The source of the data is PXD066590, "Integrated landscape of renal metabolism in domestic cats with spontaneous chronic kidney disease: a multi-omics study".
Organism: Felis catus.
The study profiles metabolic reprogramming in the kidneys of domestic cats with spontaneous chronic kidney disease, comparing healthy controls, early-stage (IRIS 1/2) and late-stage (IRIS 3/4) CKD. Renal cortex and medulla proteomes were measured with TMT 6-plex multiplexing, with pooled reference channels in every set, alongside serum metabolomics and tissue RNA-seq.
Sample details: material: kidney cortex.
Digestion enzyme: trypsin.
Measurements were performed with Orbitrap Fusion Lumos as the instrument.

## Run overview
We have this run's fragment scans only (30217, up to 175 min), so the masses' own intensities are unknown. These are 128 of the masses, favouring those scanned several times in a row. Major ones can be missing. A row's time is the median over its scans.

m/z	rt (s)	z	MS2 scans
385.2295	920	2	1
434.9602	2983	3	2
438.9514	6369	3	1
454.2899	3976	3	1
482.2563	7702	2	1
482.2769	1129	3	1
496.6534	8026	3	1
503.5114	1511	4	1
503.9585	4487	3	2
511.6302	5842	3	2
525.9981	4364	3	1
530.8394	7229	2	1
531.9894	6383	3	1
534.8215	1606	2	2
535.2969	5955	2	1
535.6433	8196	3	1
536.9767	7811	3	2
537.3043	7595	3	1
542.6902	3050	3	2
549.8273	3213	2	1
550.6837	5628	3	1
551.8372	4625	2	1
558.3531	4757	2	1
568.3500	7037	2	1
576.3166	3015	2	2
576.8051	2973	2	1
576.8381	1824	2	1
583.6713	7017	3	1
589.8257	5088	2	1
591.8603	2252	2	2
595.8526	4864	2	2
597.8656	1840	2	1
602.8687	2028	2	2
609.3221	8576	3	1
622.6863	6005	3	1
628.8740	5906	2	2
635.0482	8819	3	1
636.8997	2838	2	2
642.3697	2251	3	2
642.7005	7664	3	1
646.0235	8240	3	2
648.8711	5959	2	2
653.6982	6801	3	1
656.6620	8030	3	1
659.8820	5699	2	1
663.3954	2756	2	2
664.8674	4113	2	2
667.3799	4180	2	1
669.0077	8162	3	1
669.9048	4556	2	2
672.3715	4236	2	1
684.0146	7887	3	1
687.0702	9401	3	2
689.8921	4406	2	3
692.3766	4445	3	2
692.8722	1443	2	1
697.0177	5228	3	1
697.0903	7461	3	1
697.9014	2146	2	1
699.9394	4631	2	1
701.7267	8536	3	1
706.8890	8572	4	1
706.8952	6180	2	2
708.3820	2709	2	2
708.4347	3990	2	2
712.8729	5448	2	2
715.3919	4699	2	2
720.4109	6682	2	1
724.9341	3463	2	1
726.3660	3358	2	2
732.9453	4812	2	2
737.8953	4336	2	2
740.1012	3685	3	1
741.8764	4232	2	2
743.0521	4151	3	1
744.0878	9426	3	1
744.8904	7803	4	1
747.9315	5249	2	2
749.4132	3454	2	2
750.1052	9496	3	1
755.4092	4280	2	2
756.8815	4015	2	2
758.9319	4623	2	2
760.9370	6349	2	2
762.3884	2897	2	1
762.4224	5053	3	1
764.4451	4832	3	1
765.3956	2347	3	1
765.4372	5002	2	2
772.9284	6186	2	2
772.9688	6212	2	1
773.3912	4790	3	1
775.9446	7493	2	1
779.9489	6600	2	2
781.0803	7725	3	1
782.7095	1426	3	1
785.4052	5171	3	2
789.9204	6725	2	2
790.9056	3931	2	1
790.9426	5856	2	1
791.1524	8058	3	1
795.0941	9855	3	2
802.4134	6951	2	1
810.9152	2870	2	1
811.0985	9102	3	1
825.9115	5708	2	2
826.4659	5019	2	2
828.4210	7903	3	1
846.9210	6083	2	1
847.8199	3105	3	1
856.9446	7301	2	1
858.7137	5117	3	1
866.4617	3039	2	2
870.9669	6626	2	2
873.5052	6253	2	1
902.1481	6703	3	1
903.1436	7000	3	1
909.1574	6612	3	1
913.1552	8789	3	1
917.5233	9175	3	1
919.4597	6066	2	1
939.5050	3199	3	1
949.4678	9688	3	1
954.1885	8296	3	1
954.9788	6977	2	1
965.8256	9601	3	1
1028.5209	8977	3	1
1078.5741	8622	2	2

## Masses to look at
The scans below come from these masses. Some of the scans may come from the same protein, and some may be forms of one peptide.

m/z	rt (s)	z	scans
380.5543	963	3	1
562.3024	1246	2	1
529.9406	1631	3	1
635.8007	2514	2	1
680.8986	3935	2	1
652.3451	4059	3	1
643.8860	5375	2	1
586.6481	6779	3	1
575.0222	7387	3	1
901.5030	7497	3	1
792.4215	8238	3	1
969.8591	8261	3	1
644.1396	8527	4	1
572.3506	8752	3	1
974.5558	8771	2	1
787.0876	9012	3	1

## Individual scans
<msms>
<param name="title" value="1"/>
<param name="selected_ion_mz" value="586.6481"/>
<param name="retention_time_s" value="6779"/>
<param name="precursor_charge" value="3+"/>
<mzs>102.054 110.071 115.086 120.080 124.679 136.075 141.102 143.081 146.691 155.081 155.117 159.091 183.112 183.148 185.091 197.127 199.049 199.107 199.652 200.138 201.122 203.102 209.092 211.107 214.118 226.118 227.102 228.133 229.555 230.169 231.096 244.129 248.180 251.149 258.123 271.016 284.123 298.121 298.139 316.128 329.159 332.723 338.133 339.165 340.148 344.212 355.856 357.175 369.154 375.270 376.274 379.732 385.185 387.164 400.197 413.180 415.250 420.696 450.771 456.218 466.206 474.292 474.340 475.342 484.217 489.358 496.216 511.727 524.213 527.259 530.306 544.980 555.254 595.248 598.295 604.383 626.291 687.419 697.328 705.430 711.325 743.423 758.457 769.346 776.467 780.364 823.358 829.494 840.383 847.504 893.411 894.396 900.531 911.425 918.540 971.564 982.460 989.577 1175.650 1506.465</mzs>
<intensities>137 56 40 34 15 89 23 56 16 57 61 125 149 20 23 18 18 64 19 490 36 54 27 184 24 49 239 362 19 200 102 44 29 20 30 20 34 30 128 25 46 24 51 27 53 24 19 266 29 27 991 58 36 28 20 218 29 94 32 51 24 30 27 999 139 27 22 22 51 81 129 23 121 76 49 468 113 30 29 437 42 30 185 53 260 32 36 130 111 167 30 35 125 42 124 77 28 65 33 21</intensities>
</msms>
Best candidate: NLEPEWAAAATEVK(+229.16)
Chance of being right: 0.99
From: Protein disulfide-isomerase A6 (PDIA6, A0ABI7X3W3)
Fragment assignments:
* 102.054 = E immonium
* 115.086 = AA-CO internal
* 143.081 = AA internal
* 159.091 = W immonium
* 199.107 = EP-CO internal
* 200.138 = a2
* 203.102 = TE-CO internal
* 209.092 = EP-H2O internal
* 211.107 = b2-NH3
* 214.118 = AAA internal
* 226.118 = AAT-H2O internal
* 227.102 = EP internal
* 228.133 = b2
* 230.169 = tag ion
* 231.096 = TE internal
* 244.129 = AAT internal
* 258.123 = WA internal
* 316.128 = EW internal
* 329.159 = WAA internal
* 339.165 = b3-H2O
* 340.148 = b3-NH3
* 344.212 = y4-H2O^2+
* 357.175 = b3
* 369.154 = EWA-H2O internal
* 376.274 = y1
* 379.732 = y5-H2O^2+
* 387.164 = EWA internal
* 400.197 = WAAA internal
* 413.180 = PEW internal
* 415.250 = y6-H2O^2+
* 450.771 = y7-H2O^2+
* 475.342 = y2
* 484.217 = PEWA internal
* 555.254 = PEWAA internal
* 604.383 = y3
* 626.291 = PEWAAA internal
* 687.419 = y4-H2O
* 705.430 = y4
* 758.457 = y5-H2O
* 769.346 = b6
* 776.467 = y5
* 823.358 = b7-NH3
* 829.494 = y6-H2O
* 840.383 = b7
* 847.504 = y6
* 893.411 = b8-H2O
* 894.396 = b8-NH3
* 900.531 = y7-H2O
* 911.425 = b8
* 918.540 = y7
* 971.564 = y8-H2O
* 982.460 = b9
* 989.577 = y8
* 1175.650 = y9

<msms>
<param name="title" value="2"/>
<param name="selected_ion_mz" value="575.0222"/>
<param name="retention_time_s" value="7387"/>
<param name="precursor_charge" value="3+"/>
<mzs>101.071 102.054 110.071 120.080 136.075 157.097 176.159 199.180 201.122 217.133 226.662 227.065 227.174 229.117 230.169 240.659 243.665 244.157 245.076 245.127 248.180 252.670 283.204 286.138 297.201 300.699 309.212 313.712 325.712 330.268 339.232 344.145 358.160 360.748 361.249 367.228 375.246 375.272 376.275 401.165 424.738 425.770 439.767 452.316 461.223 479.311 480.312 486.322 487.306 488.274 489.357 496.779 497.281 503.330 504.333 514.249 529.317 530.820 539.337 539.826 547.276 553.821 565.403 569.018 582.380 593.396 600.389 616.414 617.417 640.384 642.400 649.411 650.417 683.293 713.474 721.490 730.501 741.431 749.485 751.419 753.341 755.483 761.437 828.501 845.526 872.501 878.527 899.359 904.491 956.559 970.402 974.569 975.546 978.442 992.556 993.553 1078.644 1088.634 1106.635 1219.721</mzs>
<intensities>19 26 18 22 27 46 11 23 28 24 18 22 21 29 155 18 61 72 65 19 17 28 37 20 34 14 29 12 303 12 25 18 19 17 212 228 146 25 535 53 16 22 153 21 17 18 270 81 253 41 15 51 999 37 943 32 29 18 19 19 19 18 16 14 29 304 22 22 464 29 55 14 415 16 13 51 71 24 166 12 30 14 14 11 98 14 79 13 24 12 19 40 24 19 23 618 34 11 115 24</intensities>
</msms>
Best candidate: (+229.16)-HLLGVEDLLQK(+229.16)
Chance of being right: 0.99
From: Spectrin beta chain (SPTBN1, A0ABI7VRP5)
Fragment assignments:
* 101.071 = Q immonium
* 102.054 = E immonium
* 110.071 = H immonium
* 157.097 = GV internal
* 199.180 = LL-CO internal
* 201.122 = VE-CO internal
* 227.065 = ED-H2O internal
* 227.174 = LL internal
* 229.117 = VE internal
* 230.169 = tag ion
* 240.659 = b2^2+
* 244.157 = y2-NH3^2+
* 245.076 = ED internal
* 252.670 = y2^2+
* 286.138 = GVE internal
* 297.201 = b3^2+
* 300.699 = y3-NH3^2+
* 309.212 = y3^2+
* 325.712 = b4^2+
* 339.232 = a1
* 344.145 = VED internal
* 358.160 = EDL internal
* 367.228 = b1
* 375.246 = b5^2+
* 376.275 = y1
* 401.165 = GVED internal
* 439.767 = b6^2+
* 452.316 = a2
* 480.312 = b2
* 486.322 = y2-H2O
* 487.306 = y2-NH3
* 488.274 = b7-H2O^2+
* 497.281 = b7^2+
* 504.333 = y2
* 553.821 = b8^2+
* 565.403 = a3
* 569.018 = p-H2O^3+
* 593.396 = b3
* 600.389 = y3-NH3
* 617.417 = y3
* 650.417 = b4
* 713.474 = y4-NH3
* 721.490 = a5
* 730.501 = y4
* 749.485 = b5
* 828.501 = y5-NH3
* 845.526 = y5
* 878.527 = b6
* 956.559 = y6-H2O
* 974.569 = y6
* 975.546 = b7-H2O
* 993.553 = b7
* 1078.644 = a8
* 1088.634 = b8-H2O
* 1106.635 = b8
* 1219.721 = b9
Probable second peptide in the scan: (+229.16)-GLELIASENFC(+57.02)SR (3+), giving b3 529.317, b4 642.400, y5 683.293, b5 755.483, y7 899.359, y8 970.402

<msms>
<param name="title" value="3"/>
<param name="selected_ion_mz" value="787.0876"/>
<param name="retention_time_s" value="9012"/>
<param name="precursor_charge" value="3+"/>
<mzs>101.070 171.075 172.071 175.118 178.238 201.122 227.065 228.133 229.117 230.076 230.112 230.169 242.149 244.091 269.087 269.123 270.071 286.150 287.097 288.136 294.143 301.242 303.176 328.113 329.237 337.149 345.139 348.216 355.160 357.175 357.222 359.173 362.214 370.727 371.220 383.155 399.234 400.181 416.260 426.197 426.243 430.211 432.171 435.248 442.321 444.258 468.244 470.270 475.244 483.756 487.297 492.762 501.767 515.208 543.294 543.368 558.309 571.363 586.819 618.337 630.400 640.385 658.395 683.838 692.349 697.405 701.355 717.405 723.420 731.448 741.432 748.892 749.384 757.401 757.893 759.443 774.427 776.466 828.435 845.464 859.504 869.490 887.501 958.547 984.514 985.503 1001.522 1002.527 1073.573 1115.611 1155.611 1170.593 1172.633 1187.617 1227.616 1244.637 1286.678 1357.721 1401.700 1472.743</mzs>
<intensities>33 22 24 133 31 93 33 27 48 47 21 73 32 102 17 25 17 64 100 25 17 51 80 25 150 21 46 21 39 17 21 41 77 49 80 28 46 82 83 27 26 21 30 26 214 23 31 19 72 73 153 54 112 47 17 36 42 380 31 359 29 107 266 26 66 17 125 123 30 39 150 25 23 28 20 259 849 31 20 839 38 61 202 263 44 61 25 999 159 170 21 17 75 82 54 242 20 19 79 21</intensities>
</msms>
Best candidate: (+229.16)-VIESTQDLGNDLAGVMALQR
Chance of being right: 0.99
From: Spectrin beta chain (SPTBN1, A0ABI7VRP5)
Fragment assignments:
* 101.070 = Q immonium
* 172.071 = GN internal
* 175.118 = y1
* 201.122 = DL-CO internal
* 228.133 = AGV internal
* 229.117 = DL internal
* 230.076 = ND internal
* 230.112 = TQ internal
* 230.169 = tag ion
* 242.149 = LQ internal
* 244.091 = QD internal
* 286.150 = y2-NH3
* 287.097 = GND internal
* 288.136 = GVM internal
* 301.242 = a1
* 303.176 = y2
* 329.237 = b1
* 345.139 = TQD internal
* 357.175 = QDL internal
* 359.173 = AGVM internal
* 399.234 = y3-NH3
* 400.181 = DLGN internal
* 416.260 = y3
* 432.171 = STQD internal
* 442.321 = b2
* 470.270 = y4-NH3
* 487.297 = y4
* 543.368 = a3
* 571.363 = b3
* 618.337 = y5
* 630.400 = a4
* 640.385 = b4-H2O
* 658.395 = b4
* 717.405 = y6
* 731.448 = a5
* 741.432 = b5-H2O
* 757.401 = y7-NH3
* 759.443 = b5
* 774.427 = y7
* 828.435 = y8-NH3
* 845.464 = y8
* 859.504 = a6
* 869.490 = b6-H2O
* 887.501 = b6
* 958.547 = y9
* 984.514 = b7-H2O
* 985.503 = b7-NH3
* 1002.527 = b7
* 1073.573 = y10
* 1115.611 = b8
* 1155.611 = b9-NH3
* 1170.593 = y11-NH3
* 1172.633 = b9
* 1187.617 = y11
* 1227.616 = y12-NH3
* 1244.637 = y12
* 1286.678 = b10
* 1357.721 = y13
* 1401.700 = b11
* 1472.743 = y14

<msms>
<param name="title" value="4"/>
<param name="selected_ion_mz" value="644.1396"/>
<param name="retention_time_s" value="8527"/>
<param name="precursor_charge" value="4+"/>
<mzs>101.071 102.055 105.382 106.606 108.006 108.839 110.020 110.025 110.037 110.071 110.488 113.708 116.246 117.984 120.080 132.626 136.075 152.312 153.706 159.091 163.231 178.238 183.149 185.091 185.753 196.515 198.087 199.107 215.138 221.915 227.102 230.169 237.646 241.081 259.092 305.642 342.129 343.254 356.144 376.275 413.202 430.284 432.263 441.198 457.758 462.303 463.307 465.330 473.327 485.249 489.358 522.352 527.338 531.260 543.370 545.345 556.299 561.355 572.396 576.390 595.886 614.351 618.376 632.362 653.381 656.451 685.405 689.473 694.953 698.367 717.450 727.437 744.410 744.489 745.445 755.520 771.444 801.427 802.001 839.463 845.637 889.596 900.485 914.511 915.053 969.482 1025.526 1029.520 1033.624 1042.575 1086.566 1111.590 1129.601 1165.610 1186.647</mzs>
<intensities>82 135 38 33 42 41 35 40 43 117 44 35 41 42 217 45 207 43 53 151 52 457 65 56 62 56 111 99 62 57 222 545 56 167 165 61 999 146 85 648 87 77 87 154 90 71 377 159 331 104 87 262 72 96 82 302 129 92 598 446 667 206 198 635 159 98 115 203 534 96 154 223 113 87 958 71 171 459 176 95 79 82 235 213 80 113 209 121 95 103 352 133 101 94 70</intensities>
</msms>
Best candidate: (+229.16)-IMASLPEDVVVFNK(+229.16)PVK(+229.16)
Chance of being right: 0.99
From: Amine oxidase domain-containing protein (PAOX, A0ABI7X9X9)
Fragment assignments:
* 102.055 = E immonium
* 120.080 = F immonium
* 230.169 = tag ion
* 342.129 = PED internal
* 343.254 = b1
* 376.275 = y1
* 441.198 = PEDV internal
* 465.330 = y4^2+
* 522.352 = y5^2+
* 572.396 = y3
* 595.886 = y6^2+
* 614.351 = b4-H2O
* 632.362 = b4
* 694.953 = y8^2+
* 717.450 = a5
* 727.437 = b5-H2O
* 744.489 = y9^2+
* 745.445 = b5
* 802.001 = y10^2+
* 915.053 = y12^2+
* 1086.566 = b8
Probable second peptide in the scan: (+229.16)-LSENAGIQSLLLSK(+229.16) (3+), giving b2 430.284, y2 463.307, y3 576.390, y4 689.473, b5 744.410, b6 801.427, y6 889.596, b7 914.511, b8 1042.575, b9 1129.601

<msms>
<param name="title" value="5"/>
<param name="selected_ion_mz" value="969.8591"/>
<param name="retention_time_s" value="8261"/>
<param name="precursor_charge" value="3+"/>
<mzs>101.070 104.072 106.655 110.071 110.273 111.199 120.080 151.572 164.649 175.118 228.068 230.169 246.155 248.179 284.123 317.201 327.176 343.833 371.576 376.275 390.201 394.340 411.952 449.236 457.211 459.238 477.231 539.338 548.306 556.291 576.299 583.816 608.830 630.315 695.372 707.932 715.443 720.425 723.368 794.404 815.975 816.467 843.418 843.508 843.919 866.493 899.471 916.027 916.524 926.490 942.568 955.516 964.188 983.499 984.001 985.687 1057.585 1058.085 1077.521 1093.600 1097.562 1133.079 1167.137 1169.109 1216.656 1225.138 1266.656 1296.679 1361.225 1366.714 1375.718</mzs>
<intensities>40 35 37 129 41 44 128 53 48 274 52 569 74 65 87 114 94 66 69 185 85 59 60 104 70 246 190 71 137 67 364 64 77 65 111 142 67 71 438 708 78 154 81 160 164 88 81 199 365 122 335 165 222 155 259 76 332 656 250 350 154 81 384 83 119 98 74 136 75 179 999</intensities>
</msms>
Best candidate: (+229.16)-SC(+57.02)VFAPADVTSEK(+229.16)DVQAALTLAR
Chance of being right: 0.99
From: Ketoreductase domain-containing protein (HSD17B10, A0ABI7W894)
Fragment assignments:
* 101.070 = Q immonium
* 120.080 = F immonium
* 175.118 = y1
* 230.169 = tag ion
* 246.155 = y2
* 284.123 = PAD internal
* 317.201 = b1
* 449.236 = a2
* 477.231 = b2
* 548.306 = a3
* 576.299 = b3
* 695.372 = a4
* 707.932 = y11^2+
* 715.443 = y7
* 723.368 = b4
* 794.404 = b5
* 843.508 = y8
* 866.493 = y14^2+
* 916.027 = y15^2+
* 916.524 = y15^2+ 13C
* 942.568 = y9
* 964.188 = p-NH3^3+
* 983.499 = b14^2+
* 984.001 = b14^2+ 13C
* 1077.521 = b8
* 1266.656 = b20-NH3^2+

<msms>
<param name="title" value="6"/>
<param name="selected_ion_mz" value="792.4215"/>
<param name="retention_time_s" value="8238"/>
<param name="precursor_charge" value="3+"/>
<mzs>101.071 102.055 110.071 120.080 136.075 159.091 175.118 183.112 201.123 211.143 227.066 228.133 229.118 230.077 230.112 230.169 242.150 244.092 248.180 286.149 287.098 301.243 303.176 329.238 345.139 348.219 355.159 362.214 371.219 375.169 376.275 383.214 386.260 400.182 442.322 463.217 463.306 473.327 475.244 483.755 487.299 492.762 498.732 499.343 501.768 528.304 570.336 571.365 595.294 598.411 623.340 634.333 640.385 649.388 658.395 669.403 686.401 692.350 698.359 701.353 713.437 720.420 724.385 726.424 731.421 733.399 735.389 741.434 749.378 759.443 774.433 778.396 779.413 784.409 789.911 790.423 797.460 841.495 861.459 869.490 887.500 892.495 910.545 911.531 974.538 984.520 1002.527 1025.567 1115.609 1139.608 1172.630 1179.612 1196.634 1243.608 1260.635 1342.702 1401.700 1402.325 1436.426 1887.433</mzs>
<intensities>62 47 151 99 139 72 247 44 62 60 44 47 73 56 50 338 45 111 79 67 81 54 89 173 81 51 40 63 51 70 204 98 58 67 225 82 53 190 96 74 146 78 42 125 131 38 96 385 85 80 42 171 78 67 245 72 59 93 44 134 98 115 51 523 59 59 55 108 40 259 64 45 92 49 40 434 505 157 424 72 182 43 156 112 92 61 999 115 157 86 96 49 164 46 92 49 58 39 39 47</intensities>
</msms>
Relative to scan 3, this peptide measures about 16.00 Da heavier. Shared peaks include scan 3's b6, b7, b8, b9, b11, y1, y2 and y4. Moved by the same mass: scan 3's y5 to 634.333, y6 to 733.399, y7 to 790.423, y8 to 861.459, y9 to 974.538.
Best candidate: (+229.16)-VIESTQDLGNDLAGVM(+15.99)ALQR
Chance of being right: 0.99
From: Spectrin beta chain (SPTBN1, A0ABI7VRP5)
Fragment assignments:
* 101.071 = Q immonium
* 102.055 = E immonium
* 175.118 = y1
* 201.123 = DL-CO internal
* 228.133 = AGV internal
* 229.118 = DL internal
* 230.077 = ND internal
* 230.112 = TQ internal
* 230.169 = tag ion
* 242.150 = LQ internal
* 244.092 = QD internal
* 286.149 = y2-NH3
* 287.098 = GND internal
* 301.243 = a1
* 303.176 = y2
* 329.238 = b1
* 345.139 = TQD internal
* 375.169 = AGVM(+15.99) internal
* 400.182 = DLGN internal
* 442.322 = b2
* 487.299 = y4
* 570.336 = y5-CH4SO
* 571.365 = b3
* 634.333 = y5
* 640.385 = b4-H2O
* 658.395 = b4
* 669.403 = y6-CH4SO
* 726.424 = y7-CH4SO
* 733.399 = y6
* 741.434 = b5-H2O
* 759.443 = b5
* 790.423 = y7
* 797.460 = y8-CH4SO
* 861.459 = y8
* 869.490 = b6-H2O
* 887.500 = b6
* 910.545 = y9-CH4SO
* 974.538 = y9
* 984.520 = b7-H2O
* 1002.527 = b7
* 1025.567 = y10-CH4SO
* 1115.609 = b8
* 1139.608 = y11-CH4SO
* 1172.630 = b9
* 1196.634 = y12-CH4SO
* 1243.608 = y12-NH3
* 1260.635 = y12
* 1401.700 = b11

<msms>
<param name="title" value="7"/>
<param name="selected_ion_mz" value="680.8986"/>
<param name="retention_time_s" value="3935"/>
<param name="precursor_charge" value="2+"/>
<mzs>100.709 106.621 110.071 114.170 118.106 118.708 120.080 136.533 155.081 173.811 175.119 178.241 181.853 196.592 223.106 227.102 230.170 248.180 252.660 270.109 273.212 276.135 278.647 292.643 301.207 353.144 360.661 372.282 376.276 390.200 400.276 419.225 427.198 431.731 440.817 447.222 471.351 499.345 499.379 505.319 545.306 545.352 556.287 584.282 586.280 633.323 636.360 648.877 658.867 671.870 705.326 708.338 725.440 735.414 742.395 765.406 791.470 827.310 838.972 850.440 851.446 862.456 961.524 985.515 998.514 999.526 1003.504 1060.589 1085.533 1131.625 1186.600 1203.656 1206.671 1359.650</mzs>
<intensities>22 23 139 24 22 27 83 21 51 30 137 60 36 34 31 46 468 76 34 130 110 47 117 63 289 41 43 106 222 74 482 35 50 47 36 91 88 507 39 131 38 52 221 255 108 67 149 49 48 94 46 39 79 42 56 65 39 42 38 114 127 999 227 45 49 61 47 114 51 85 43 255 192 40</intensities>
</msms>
Best candidate: (+229.16)-AVVPEMEK(+229.16)
Chance of being right: 0.99
From: Dehydrogenase/reductase SDR family member 4 (LOC101098145, A0ABI7ZW35)
Fragment assignments:
* 227.102 = PE internal
* 230.170 = tag ion
* 273.212 = a1
* 301.207 = b1
* 372.282 = a2
* 376.276 = y1
* 400.276 = b2
* 431.731 = y5^2+
* 471.351 = a3
* 499.345 = b3
* 505.319 = y2
* 636.360 = y3
* 725.440 = b5
* 765.406 = y4
* 862.456 = y5
* 961.524 = y6
* 985.515 = b7
* 1060.589 = y7

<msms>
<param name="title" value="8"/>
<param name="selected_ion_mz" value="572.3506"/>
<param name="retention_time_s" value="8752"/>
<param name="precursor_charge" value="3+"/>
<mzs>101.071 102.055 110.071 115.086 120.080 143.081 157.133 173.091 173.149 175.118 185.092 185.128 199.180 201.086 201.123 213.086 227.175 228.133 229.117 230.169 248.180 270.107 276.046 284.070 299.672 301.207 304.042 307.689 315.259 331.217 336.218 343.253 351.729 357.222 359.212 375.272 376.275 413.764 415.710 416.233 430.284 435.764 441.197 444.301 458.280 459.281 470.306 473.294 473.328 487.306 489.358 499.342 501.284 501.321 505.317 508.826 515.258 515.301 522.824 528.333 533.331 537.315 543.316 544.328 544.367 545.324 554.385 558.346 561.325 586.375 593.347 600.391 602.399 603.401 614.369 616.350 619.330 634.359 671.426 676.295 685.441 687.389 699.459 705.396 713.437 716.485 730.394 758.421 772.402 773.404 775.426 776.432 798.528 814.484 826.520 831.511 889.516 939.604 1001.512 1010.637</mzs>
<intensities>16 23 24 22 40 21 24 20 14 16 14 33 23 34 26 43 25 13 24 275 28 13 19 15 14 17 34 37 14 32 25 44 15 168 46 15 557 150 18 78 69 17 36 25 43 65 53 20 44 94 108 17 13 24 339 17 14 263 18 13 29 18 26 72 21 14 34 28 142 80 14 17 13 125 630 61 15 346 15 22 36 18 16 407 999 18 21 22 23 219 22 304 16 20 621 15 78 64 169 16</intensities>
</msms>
Best candidate: (+229.16)-ADVVVLLAAEEK(+229.16)
Chance of being right: 0.99
From: Membrane spanning 4-domains A1 (MS4A1, A0ABI8AKS1)
Fragment assignments:
* 102.055 = E immonium
* 115.086 = AA-CO internal
* 143.081 = AA internal
* 157.133 = LA-CO internal
* 173.091 = AE-CO internal
* 185.128 = LA internal
* 199.180 = LL-CO internal
* 201.086 = AE internal
* 227.175 = LL internal
* 230.169 = tag ion
* 301.207 = b1
* 376.275 = y1
* 416.233 = b2
* 487.306 = a3
* 505.317 = y2
* 515.301 = b3
* 586.375 = a4
* 614.369 = b4
* 616.350 = y3-H2O
* 634.359 = y3
* 685.441 = a5
* 687.389 = y4-H2O
* 705.396 = y4
* 713.437 = b5
* 758.421 = y5-H2O
* 776.432 = y5
* 798.528 = a6
* 826.520 = b6
* 889.516 = y6
* 939.604 = b7
* 1010.637 = b8

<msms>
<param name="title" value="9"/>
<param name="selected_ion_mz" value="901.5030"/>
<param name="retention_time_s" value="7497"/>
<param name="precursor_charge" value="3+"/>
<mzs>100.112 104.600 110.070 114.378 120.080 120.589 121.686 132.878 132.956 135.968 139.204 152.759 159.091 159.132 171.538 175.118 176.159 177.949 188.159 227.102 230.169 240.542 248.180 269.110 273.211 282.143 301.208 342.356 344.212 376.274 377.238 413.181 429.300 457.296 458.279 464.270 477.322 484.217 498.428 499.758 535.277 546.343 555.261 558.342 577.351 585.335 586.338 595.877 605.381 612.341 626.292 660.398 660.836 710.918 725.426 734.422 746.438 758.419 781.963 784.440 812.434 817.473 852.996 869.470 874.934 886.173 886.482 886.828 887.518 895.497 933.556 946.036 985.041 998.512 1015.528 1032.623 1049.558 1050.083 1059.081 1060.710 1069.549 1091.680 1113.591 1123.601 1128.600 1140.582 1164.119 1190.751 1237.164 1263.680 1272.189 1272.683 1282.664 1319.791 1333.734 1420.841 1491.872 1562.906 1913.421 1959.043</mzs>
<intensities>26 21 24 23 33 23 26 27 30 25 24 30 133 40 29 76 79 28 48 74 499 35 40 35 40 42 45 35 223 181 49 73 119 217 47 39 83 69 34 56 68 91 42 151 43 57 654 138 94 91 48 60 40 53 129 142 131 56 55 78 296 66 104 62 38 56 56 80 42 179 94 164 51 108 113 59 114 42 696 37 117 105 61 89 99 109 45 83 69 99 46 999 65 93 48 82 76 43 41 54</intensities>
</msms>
Best candidate: (+229.16)-NLEPEWAAAATEVK(+229.16)EQTK(+229.16)
Chance of being right: 0.99
From: Protein disulfide-isomerase A6 (PDIA6, A0ABI7X3W3)
Fragment assignments:
* 159.091 = W immonium
* 227.102 = EP internal
* 230.169 = tag ion
* 344.212 = b1
* 376.274 = y1
* 413.181 = PEW internal
* 429.300 = a2
* 457.296 = b2
* 477.322 = y2
* 484.217 = PEWA internal
* 546.343 = y5^2+
* 558.342 = a3
* 586.338 = b3
* 595.877 = y6^2+
* 605.381 = y3
* 626.292 = PEWAAA internal
* 660.398 = y7^2+
* 710.918 = y8^2+
* 734.422 = y4
* 746.438 = y9^2+
* 781.963 = y10^2+
* 784.440 = a5
* 812.434 = b5
* 817.473 = y11^2+
* 852.996 = y12^2+
* 895.497 = p-H2O^3+
* 946.036 = y13^2+
* 985.041 = b14^2+
* 998.512 = b6
* 1049.558 = b15^2+
* 1050.083 = y15-H2O^2+
* 1059.081 = y15^2+
* 1069.549 = b7
* 1091.680 = y5
* 1113.591 = b16^2+
* 1123.601 = y16^2+
* 1140.582 = b8
* 1164.119 = b17^2+
* 1190.751 = y6
* 1282.664 = b10
* 1319.791 = y7
* 1420.841 = y8
* 1491.872 = y9
* 1562.906 = y10

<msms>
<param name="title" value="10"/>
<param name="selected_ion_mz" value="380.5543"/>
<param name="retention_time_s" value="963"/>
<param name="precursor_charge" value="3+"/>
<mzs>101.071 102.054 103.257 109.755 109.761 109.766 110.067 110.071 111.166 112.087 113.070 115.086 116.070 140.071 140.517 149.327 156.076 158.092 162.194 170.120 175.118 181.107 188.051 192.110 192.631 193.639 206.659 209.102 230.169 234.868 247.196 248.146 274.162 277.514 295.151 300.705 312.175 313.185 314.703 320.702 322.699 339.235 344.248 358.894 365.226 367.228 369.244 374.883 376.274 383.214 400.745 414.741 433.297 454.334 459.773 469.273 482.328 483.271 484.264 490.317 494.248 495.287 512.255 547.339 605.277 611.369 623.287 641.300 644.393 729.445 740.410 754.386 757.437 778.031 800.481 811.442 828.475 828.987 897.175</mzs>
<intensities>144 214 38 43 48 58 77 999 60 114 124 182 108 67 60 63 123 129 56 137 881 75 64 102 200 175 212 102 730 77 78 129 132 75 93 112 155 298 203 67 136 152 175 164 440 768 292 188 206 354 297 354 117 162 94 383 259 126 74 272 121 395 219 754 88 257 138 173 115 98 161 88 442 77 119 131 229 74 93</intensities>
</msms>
Best candidate: (+229.16)-RLEEAHR
Chance of being right: 0.99
From: Spectrin beta chain (SPTBN1, A0ABI7VRP5)
Fragment assignments:
* 102.054 = E immonium
* 110.071 = H immonium
* 112.087 = R-NH3 immonium
* 158.092 = y1-NH3
* 175.118 = y1
* 192.110 = y3^2+
* 193.639 = b1^2+
* 230.169 = tag ion
* 295.151 = y2-NH3
* 312.175 = y2
* 314.703 = b3^2+
* 383.214 = y3
* 414.741 = b5^2+
* 482.328 = b2-NH3
* 483.271 = b6^2+
* 494.248 = y4-H2O
* 512.255 = y4
* 611.369 = b3-NH3
* 623.287 = y5-H2O
* 641.300 = y5
* 729.445 = a4
* 740.410 = b4-NH3
* 754.386 = y6
* 757.437 = b4
* 800.481 = a5
* 811.442 = b5-NH3
* 828.475 = b5

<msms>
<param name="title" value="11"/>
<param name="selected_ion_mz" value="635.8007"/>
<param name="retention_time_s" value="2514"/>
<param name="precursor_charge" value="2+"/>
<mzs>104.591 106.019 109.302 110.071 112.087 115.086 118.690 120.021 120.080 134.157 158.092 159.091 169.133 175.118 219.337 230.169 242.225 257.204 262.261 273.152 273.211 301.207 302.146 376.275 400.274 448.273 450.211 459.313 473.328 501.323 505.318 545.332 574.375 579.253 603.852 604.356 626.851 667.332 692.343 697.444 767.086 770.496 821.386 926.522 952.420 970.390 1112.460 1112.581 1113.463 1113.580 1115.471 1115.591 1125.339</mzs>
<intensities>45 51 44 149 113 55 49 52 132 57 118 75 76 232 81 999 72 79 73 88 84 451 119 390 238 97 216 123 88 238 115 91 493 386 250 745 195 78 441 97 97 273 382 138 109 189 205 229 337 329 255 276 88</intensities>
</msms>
Best candidate: (+229.16)-AFEDEMSGR
Chance of being right: 0.99
From: Spectrin beta chain (SPTBN1, A0ABI7VRP5)
Fragment assignments:
* 112.087 = R-NH3 immonium
* 120.080 = F immonium
* 158.092 = y1-NH3
* 175.118 = y1
* 230.169 = tag ion
* 273.211 = a1
* 301.207 = b1
* 302.146 = y3-NH3
* 448.273 = b2
* 450.211 = y4
* 579.253 = y5
* 692.343 = b4
* 821.386 = b5
* 952.420 = b6
* 970.390 = y8

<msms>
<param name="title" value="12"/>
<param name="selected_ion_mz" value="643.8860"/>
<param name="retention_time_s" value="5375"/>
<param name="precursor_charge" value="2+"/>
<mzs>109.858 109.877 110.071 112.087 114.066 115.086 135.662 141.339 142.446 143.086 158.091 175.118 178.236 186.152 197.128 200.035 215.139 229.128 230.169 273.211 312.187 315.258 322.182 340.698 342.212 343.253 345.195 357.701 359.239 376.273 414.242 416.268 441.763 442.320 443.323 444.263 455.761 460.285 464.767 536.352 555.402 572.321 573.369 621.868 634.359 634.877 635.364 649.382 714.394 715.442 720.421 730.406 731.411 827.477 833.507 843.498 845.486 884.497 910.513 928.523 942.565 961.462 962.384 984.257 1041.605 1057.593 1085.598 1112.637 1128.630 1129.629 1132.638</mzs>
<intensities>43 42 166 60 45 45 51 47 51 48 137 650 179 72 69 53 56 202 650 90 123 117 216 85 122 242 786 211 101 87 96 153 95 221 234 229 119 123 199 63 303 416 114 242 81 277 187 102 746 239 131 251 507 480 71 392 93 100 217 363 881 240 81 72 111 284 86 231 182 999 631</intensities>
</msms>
Relative to scan 5, this peptide measures about 1620.80 Da lighter. The peaks in common include scan 5's y1, y7, y8 and y9.
Best candidate: (+229.16)-DVQAALTLAR
Chance of being right: 0.99
From: Ketoreductase domain-containing protein (HSD17B10, A0ABI7W894)
Fragment assignments:
* 112.087 = R-NH3 immonium
* 158.091 = y1-NH3
* 175.118 = y1
* 197.128 = LT-H2O internal
* 215.139 = LT internal
* 229.128 = y2-NH3
* 230.169 = tag ion
* 342.212 = y3-NH3
* 345.195 = b1
* 359.239 = y3
* 416.268 = a2
* 444.263 = b2
* 460.285 = y4
* 572.321 = b3
* 573.369 = y5
* 634.877 = p-H2O^2+
* 635.364 = p-NH3^2+
* 714.394 = b5
* 715.442 = y7
* 827.477 = b6
* 843.498 = y8
* 910.513 = b7-H2O
* 928.523 = b7
* 942.565 = y9
* 1041.605 = b8
* 1112.637 = b9

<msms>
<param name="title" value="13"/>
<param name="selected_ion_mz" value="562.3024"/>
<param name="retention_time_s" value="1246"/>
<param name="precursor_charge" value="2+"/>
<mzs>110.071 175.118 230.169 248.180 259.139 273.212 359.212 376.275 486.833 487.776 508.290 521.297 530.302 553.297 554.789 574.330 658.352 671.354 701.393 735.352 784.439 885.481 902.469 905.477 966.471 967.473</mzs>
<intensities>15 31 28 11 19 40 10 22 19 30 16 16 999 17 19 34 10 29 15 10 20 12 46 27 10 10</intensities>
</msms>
Best candidate: (+229.16)-ETM(+15.99)QITR
Chance of being right: 0.90
From: Dehydrogenase/reductase SDR family member 4 (LOC101098145, A0ABI7ZW35)
Fragment assignments:
* 175.118 = y1
* 230.169 = tag ion
* 259.139 = y2-NH3
* 359.212 = b1
* 530.302 = p-CH4SO^2+
* 553.297 = p-H2O^2+
* 671.354 = b4-CH4SO
* 701.393 = y6-CH4SO
* 735.352 = b4
* 784.439 = b5-CH4SO

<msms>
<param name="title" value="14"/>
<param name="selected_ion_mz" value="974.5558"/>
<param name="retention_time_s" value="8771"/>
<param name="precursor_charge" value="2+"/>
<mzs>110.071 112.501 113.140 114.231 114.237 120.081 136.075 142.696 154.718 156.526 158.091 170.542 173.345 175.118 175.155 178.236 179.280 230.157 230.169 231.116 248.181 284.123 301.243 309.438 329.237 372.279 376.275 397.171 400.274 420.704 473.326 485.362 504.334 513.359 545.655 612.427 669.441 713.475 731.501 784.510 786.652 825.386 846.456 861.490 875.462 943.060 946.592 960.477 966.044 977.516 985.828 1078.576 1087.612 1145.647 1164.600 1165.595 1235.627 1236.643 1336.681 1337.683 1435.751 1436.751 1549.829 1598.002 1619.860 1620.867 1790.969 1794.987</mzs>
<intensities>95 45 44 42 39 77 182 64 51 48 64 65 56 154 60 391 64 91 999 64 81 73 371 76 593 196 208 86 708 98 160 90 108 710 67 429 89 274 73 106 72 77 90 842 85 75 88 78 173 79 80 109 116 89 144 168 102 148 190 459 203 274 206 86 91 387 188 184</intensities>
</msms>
Best candidate: (+229.16)-VALVTASTDGIGFAIAGR
Chance of being right: 0.90
From: Dehydrogenase/reductase SDR family member 4 (LOC101098145, A0ABI7ZW35)
Fragment assignments:
* 120.081 = F immonium
* 158.091 = y1-NH3
* 175.118 = y1
* 230.169 = tag ion
* 301.243 = a1
* 329.237 = b1
* 372.279 = a2
* 400.274 = b2
* 485.362 = a3
* 513.359 = b3
* 612.427 = b4
* 713.475 = b5
* 784.510 = b6
* 861.490 = y9
* 966.044 = p-NH3^2+
* 1087.612 = b9
* 1164.600 = y12
* 1165.595 = y12 13C
* 1235.627 = y13
* 1336.681 = y14
* 1435.751 = y15
* 1436.751 = y15 13C
* 1619.860 = y17

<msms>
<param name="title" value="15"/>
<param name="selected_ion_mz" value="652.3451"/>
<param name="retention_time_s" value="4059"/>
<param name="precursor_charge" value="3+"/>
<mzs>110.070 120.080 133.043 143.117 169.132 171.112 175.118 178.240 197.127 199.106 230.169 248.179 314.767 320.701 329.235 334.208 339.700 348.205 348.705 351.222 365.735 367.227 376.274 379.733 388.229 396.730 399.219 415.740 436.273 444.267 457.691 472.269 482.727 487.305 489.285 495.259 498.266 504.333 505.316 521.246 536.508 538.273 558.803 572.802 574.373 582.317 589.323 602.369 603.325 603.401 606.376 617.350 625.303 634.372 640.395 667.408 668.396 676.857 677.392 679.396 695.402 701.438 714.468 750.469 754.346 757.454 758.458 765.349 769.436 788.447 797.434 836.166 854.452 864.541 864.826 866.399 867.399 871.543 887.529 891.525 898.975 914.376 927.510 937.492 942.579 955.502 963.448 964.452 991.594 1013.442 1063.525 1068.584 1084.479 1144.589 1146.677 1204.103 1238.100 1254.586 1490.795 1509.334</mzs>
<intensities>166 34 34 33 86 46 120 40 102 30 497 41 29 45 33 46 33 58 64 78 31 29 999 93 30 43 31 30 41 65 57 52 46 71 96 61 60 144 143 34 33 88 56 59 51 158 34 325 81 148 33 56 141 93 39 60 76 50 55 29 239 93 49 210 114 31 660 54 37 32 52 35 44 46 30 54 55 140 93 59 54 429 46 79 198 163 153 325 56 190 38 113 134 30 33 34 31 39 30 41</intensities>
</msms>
Best candidate: (+229.16)-TTGLVGLAVC(+57.02)ESPHER
Chance of being right: 0.99
From: NADH dehydrogenase [ubiquinone] 1 alpha subcomplex subunit 5 (NDUFA5, A0ABI7W182)
Fragment assignments:
* 110.070 = H immonium
* 133.043 = C(cam) immonium
* 175.118 = y1
* 230.169 = tag ion
* 457.691 = y7^2+
* 489.285 = b3
* 521.246 = y4-NH3
* 538.273 = y4
* 574.373 = a4
* 602.369 = b4
* 625.303 = y5
* 701.438 = b5
* 754.346 = y6
* 758.458 = b6
* 871.543 = b7
* 914.376 = y7
* 942.579 = b8
* 1013.442 = y8
* 1084.479 = y9
* 1254.586 = y11
Probable second peptide in the scan: (+229.16)-GQGPVEGTIHFVQK(+229.16) (3+), giving y1 376.274, b3 472.269, y2 504.333, y3 603.401, y4 750.469, b6 797.434, b7 854.452, y5 887.529, b8 955.502, b9 1068.584

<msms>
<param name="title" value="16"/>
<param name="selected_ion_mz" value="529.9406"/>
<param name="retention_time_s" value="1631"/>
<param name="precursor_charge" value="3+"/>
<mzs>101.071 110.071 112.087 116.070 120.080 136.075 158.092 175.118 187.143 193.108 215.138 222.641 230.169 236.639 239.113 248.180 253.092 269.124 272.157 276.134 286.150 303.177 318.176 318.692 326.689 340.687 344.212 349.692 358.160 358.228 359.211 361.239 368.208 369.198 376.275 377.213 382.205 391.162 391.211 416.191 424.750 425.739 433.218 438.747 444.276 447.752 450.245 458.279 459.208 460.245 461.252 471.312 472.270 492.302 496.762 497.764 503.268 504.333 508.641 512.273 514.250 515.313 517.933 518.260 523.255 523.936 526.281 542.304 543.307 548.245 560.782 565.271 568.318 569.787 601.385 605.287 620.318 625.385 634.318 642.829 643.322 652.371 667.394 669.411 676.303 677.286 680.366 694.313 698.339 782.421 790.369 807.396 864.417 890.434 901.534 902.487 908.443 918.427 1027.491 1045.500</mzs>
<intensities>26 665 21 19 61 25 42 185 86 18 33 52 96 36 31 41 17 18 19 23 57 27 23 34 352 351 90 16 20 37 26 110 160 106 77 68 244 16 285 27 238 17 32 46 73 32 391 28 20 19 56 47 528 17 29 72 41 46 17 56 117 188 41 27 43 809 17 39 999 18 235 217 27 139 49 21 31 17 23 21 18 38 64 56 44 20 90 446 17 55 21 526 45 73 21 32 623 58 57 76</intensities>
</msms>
Best candidate: (+229.16)-NQAHTLEDFQR
Chance of being right: 0.99
From: Ketoreductase domain-containing protein (HSD17B10, A0ABI7W894)
Fragment assignments:
* 101.071 = Q immonium
* 110.071 = H immonium
* 112.087 = R-NH3 immonium
* 120.080 = F immonium
* 158.092 = y1-NH3
* 175.118 = y1
* 187.143 = TL-CO internal
* 215.138 = TL internal
* 230.169 = tag ion
* 239.113 = HT internal
* 276.134 = FQ internal
* 286.150 = y2-NH3
* 303.177 = y2
* 340.687 = b4^2+
* 344.212 = b1
* 358.160 = LED internal
* 382.205 = b5-H2O^2+
* 391.162 = DFQ internal
* 391.211 = b5^2+
* 433.218 = y3-NH3
* 438.747 = b6-H2O^2+
* 444.276 = a2
* 447.752 = b6^2+
* 450.245 = y3
* 459.208 = TLED internal
* 472.270 = b2
* 503.268 = b7-H2O^2+
* 512.273 = b7^2+
* 514.250 = y8-H2O^2+
* 515.313 = a3
* 523.255 = y8^2+
* 523.936 = p-H2O^3+
* 526.281 = b3-NH3
* 543.307 = b3
* 548.245 = y4-NH3
* 560.782 = b8-H2O^2+
* 565.271 = y4
* 569.787 = b8^2+
* 634.318 = b9-H2O^2+
* 643.322 = b9^2+
* 652.371 = a4
* 676.303 = y5-H2O
* 677.286 = y5-NH3
* 680.366 = b4
* 694.313 = y5
* 698.339 = b10-H2O^2+
* 790.369 = y6-NH3
* 807.396 = y6
* 890.434 = y7-H2O
* 908.443 = y7
* 1027.491 = y8-H2O
* 1045.500 = y8

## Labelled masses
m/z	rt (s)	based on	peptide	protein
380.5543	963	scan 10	(+229.16)-RLEEAHR	SPTBN1
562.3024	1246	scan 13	(+229.16)-ETM(+15.99)QITR	Dehydrogenase/reductase SDR family member 4 (A0ABI7ZW35)
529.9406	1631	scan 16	(+229.16)-NQAHTLEDFQR	HSD17B10
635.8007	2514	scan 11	(+229.16)-AFEDEMSGR	SPTBN1
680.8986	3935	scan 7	(+229.16)-AVVPEMEK(+229.16)	Dehydrogenase/reductase SDR family member 4 (A0ABI7ZW35)
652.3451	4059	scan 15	(+229.16)-TTGLVGLAVC(+57.02)ESPHER	NDUFA5
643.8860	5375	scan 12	(+229.16)-DVQAALTLAR	HSD17B10
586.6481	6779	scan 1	NLEPEWAAAATEVK(+229.16)	PDIA6
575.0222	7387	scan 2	(+229.16)-HLLGVEDLLQK(+229.16)	SPTBN1
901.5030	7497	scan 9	(+229.16)-NLEPEWAAAATEVK(+229.16)EQTK(+229.16)	PDIA6
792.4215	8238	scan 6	(+229.16)-VIESTQDLGNDLAGVM(+15.99)ALQR	SPTBN1
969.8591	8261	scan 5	(+229.16)-SC(+57.02)VFAPADVTSEK(+229.16)DVQAALTLAR	HSD17B10
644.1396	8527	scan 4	(+229.16)-IMASLPEDVVVFNK(+229.16)PVK(+229.16)	PAOX
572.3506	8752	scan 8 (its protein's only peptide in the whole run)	(+229.16)-ADVVVLLAAEEK(+229.16)	MS4A1 (rests on one peptide)
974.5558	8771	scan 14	(+229.16)-VALVTASTDGIGFAIAGR	Dehydrogenase/reductase SDR family member 4 (A0ABI7ZW35)
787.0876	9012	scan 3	(+229.16)-VIESTQDLGNDLAGVMALQR	SPTBN1

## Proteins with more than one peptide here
- Scans 1 and 9: 2 peptides of Protein disulfide-isomerase A6 (PDIA6, A0ABI7X3W3). These scans cover residues 195-212 of its 440 residues.
- Scans 2, 3, 6, 10 and 11: 4 peptides of Spectrin beta chain (SPTBN1, A0ABI7VRP5). These scans cover residues 546-556, 669-677, 964-983 and 1574-1580 of its 2351 residues.
- Scans 5, 12 and 16: 3 peptides of Ketoreductase domain-containing protein (HSD17B10, A0ABI7W894). These scans cover residues 57-79 and 106-116 of its 261 residues.
- Scans 7, 13 and 14: 3 peptides of Dehydrogenase/reductase SDR family member 4 (LOC101098145, A0ABI7ZW35). These scans cover residues 35-52, 152-159 and 236-242 of its 307 residues.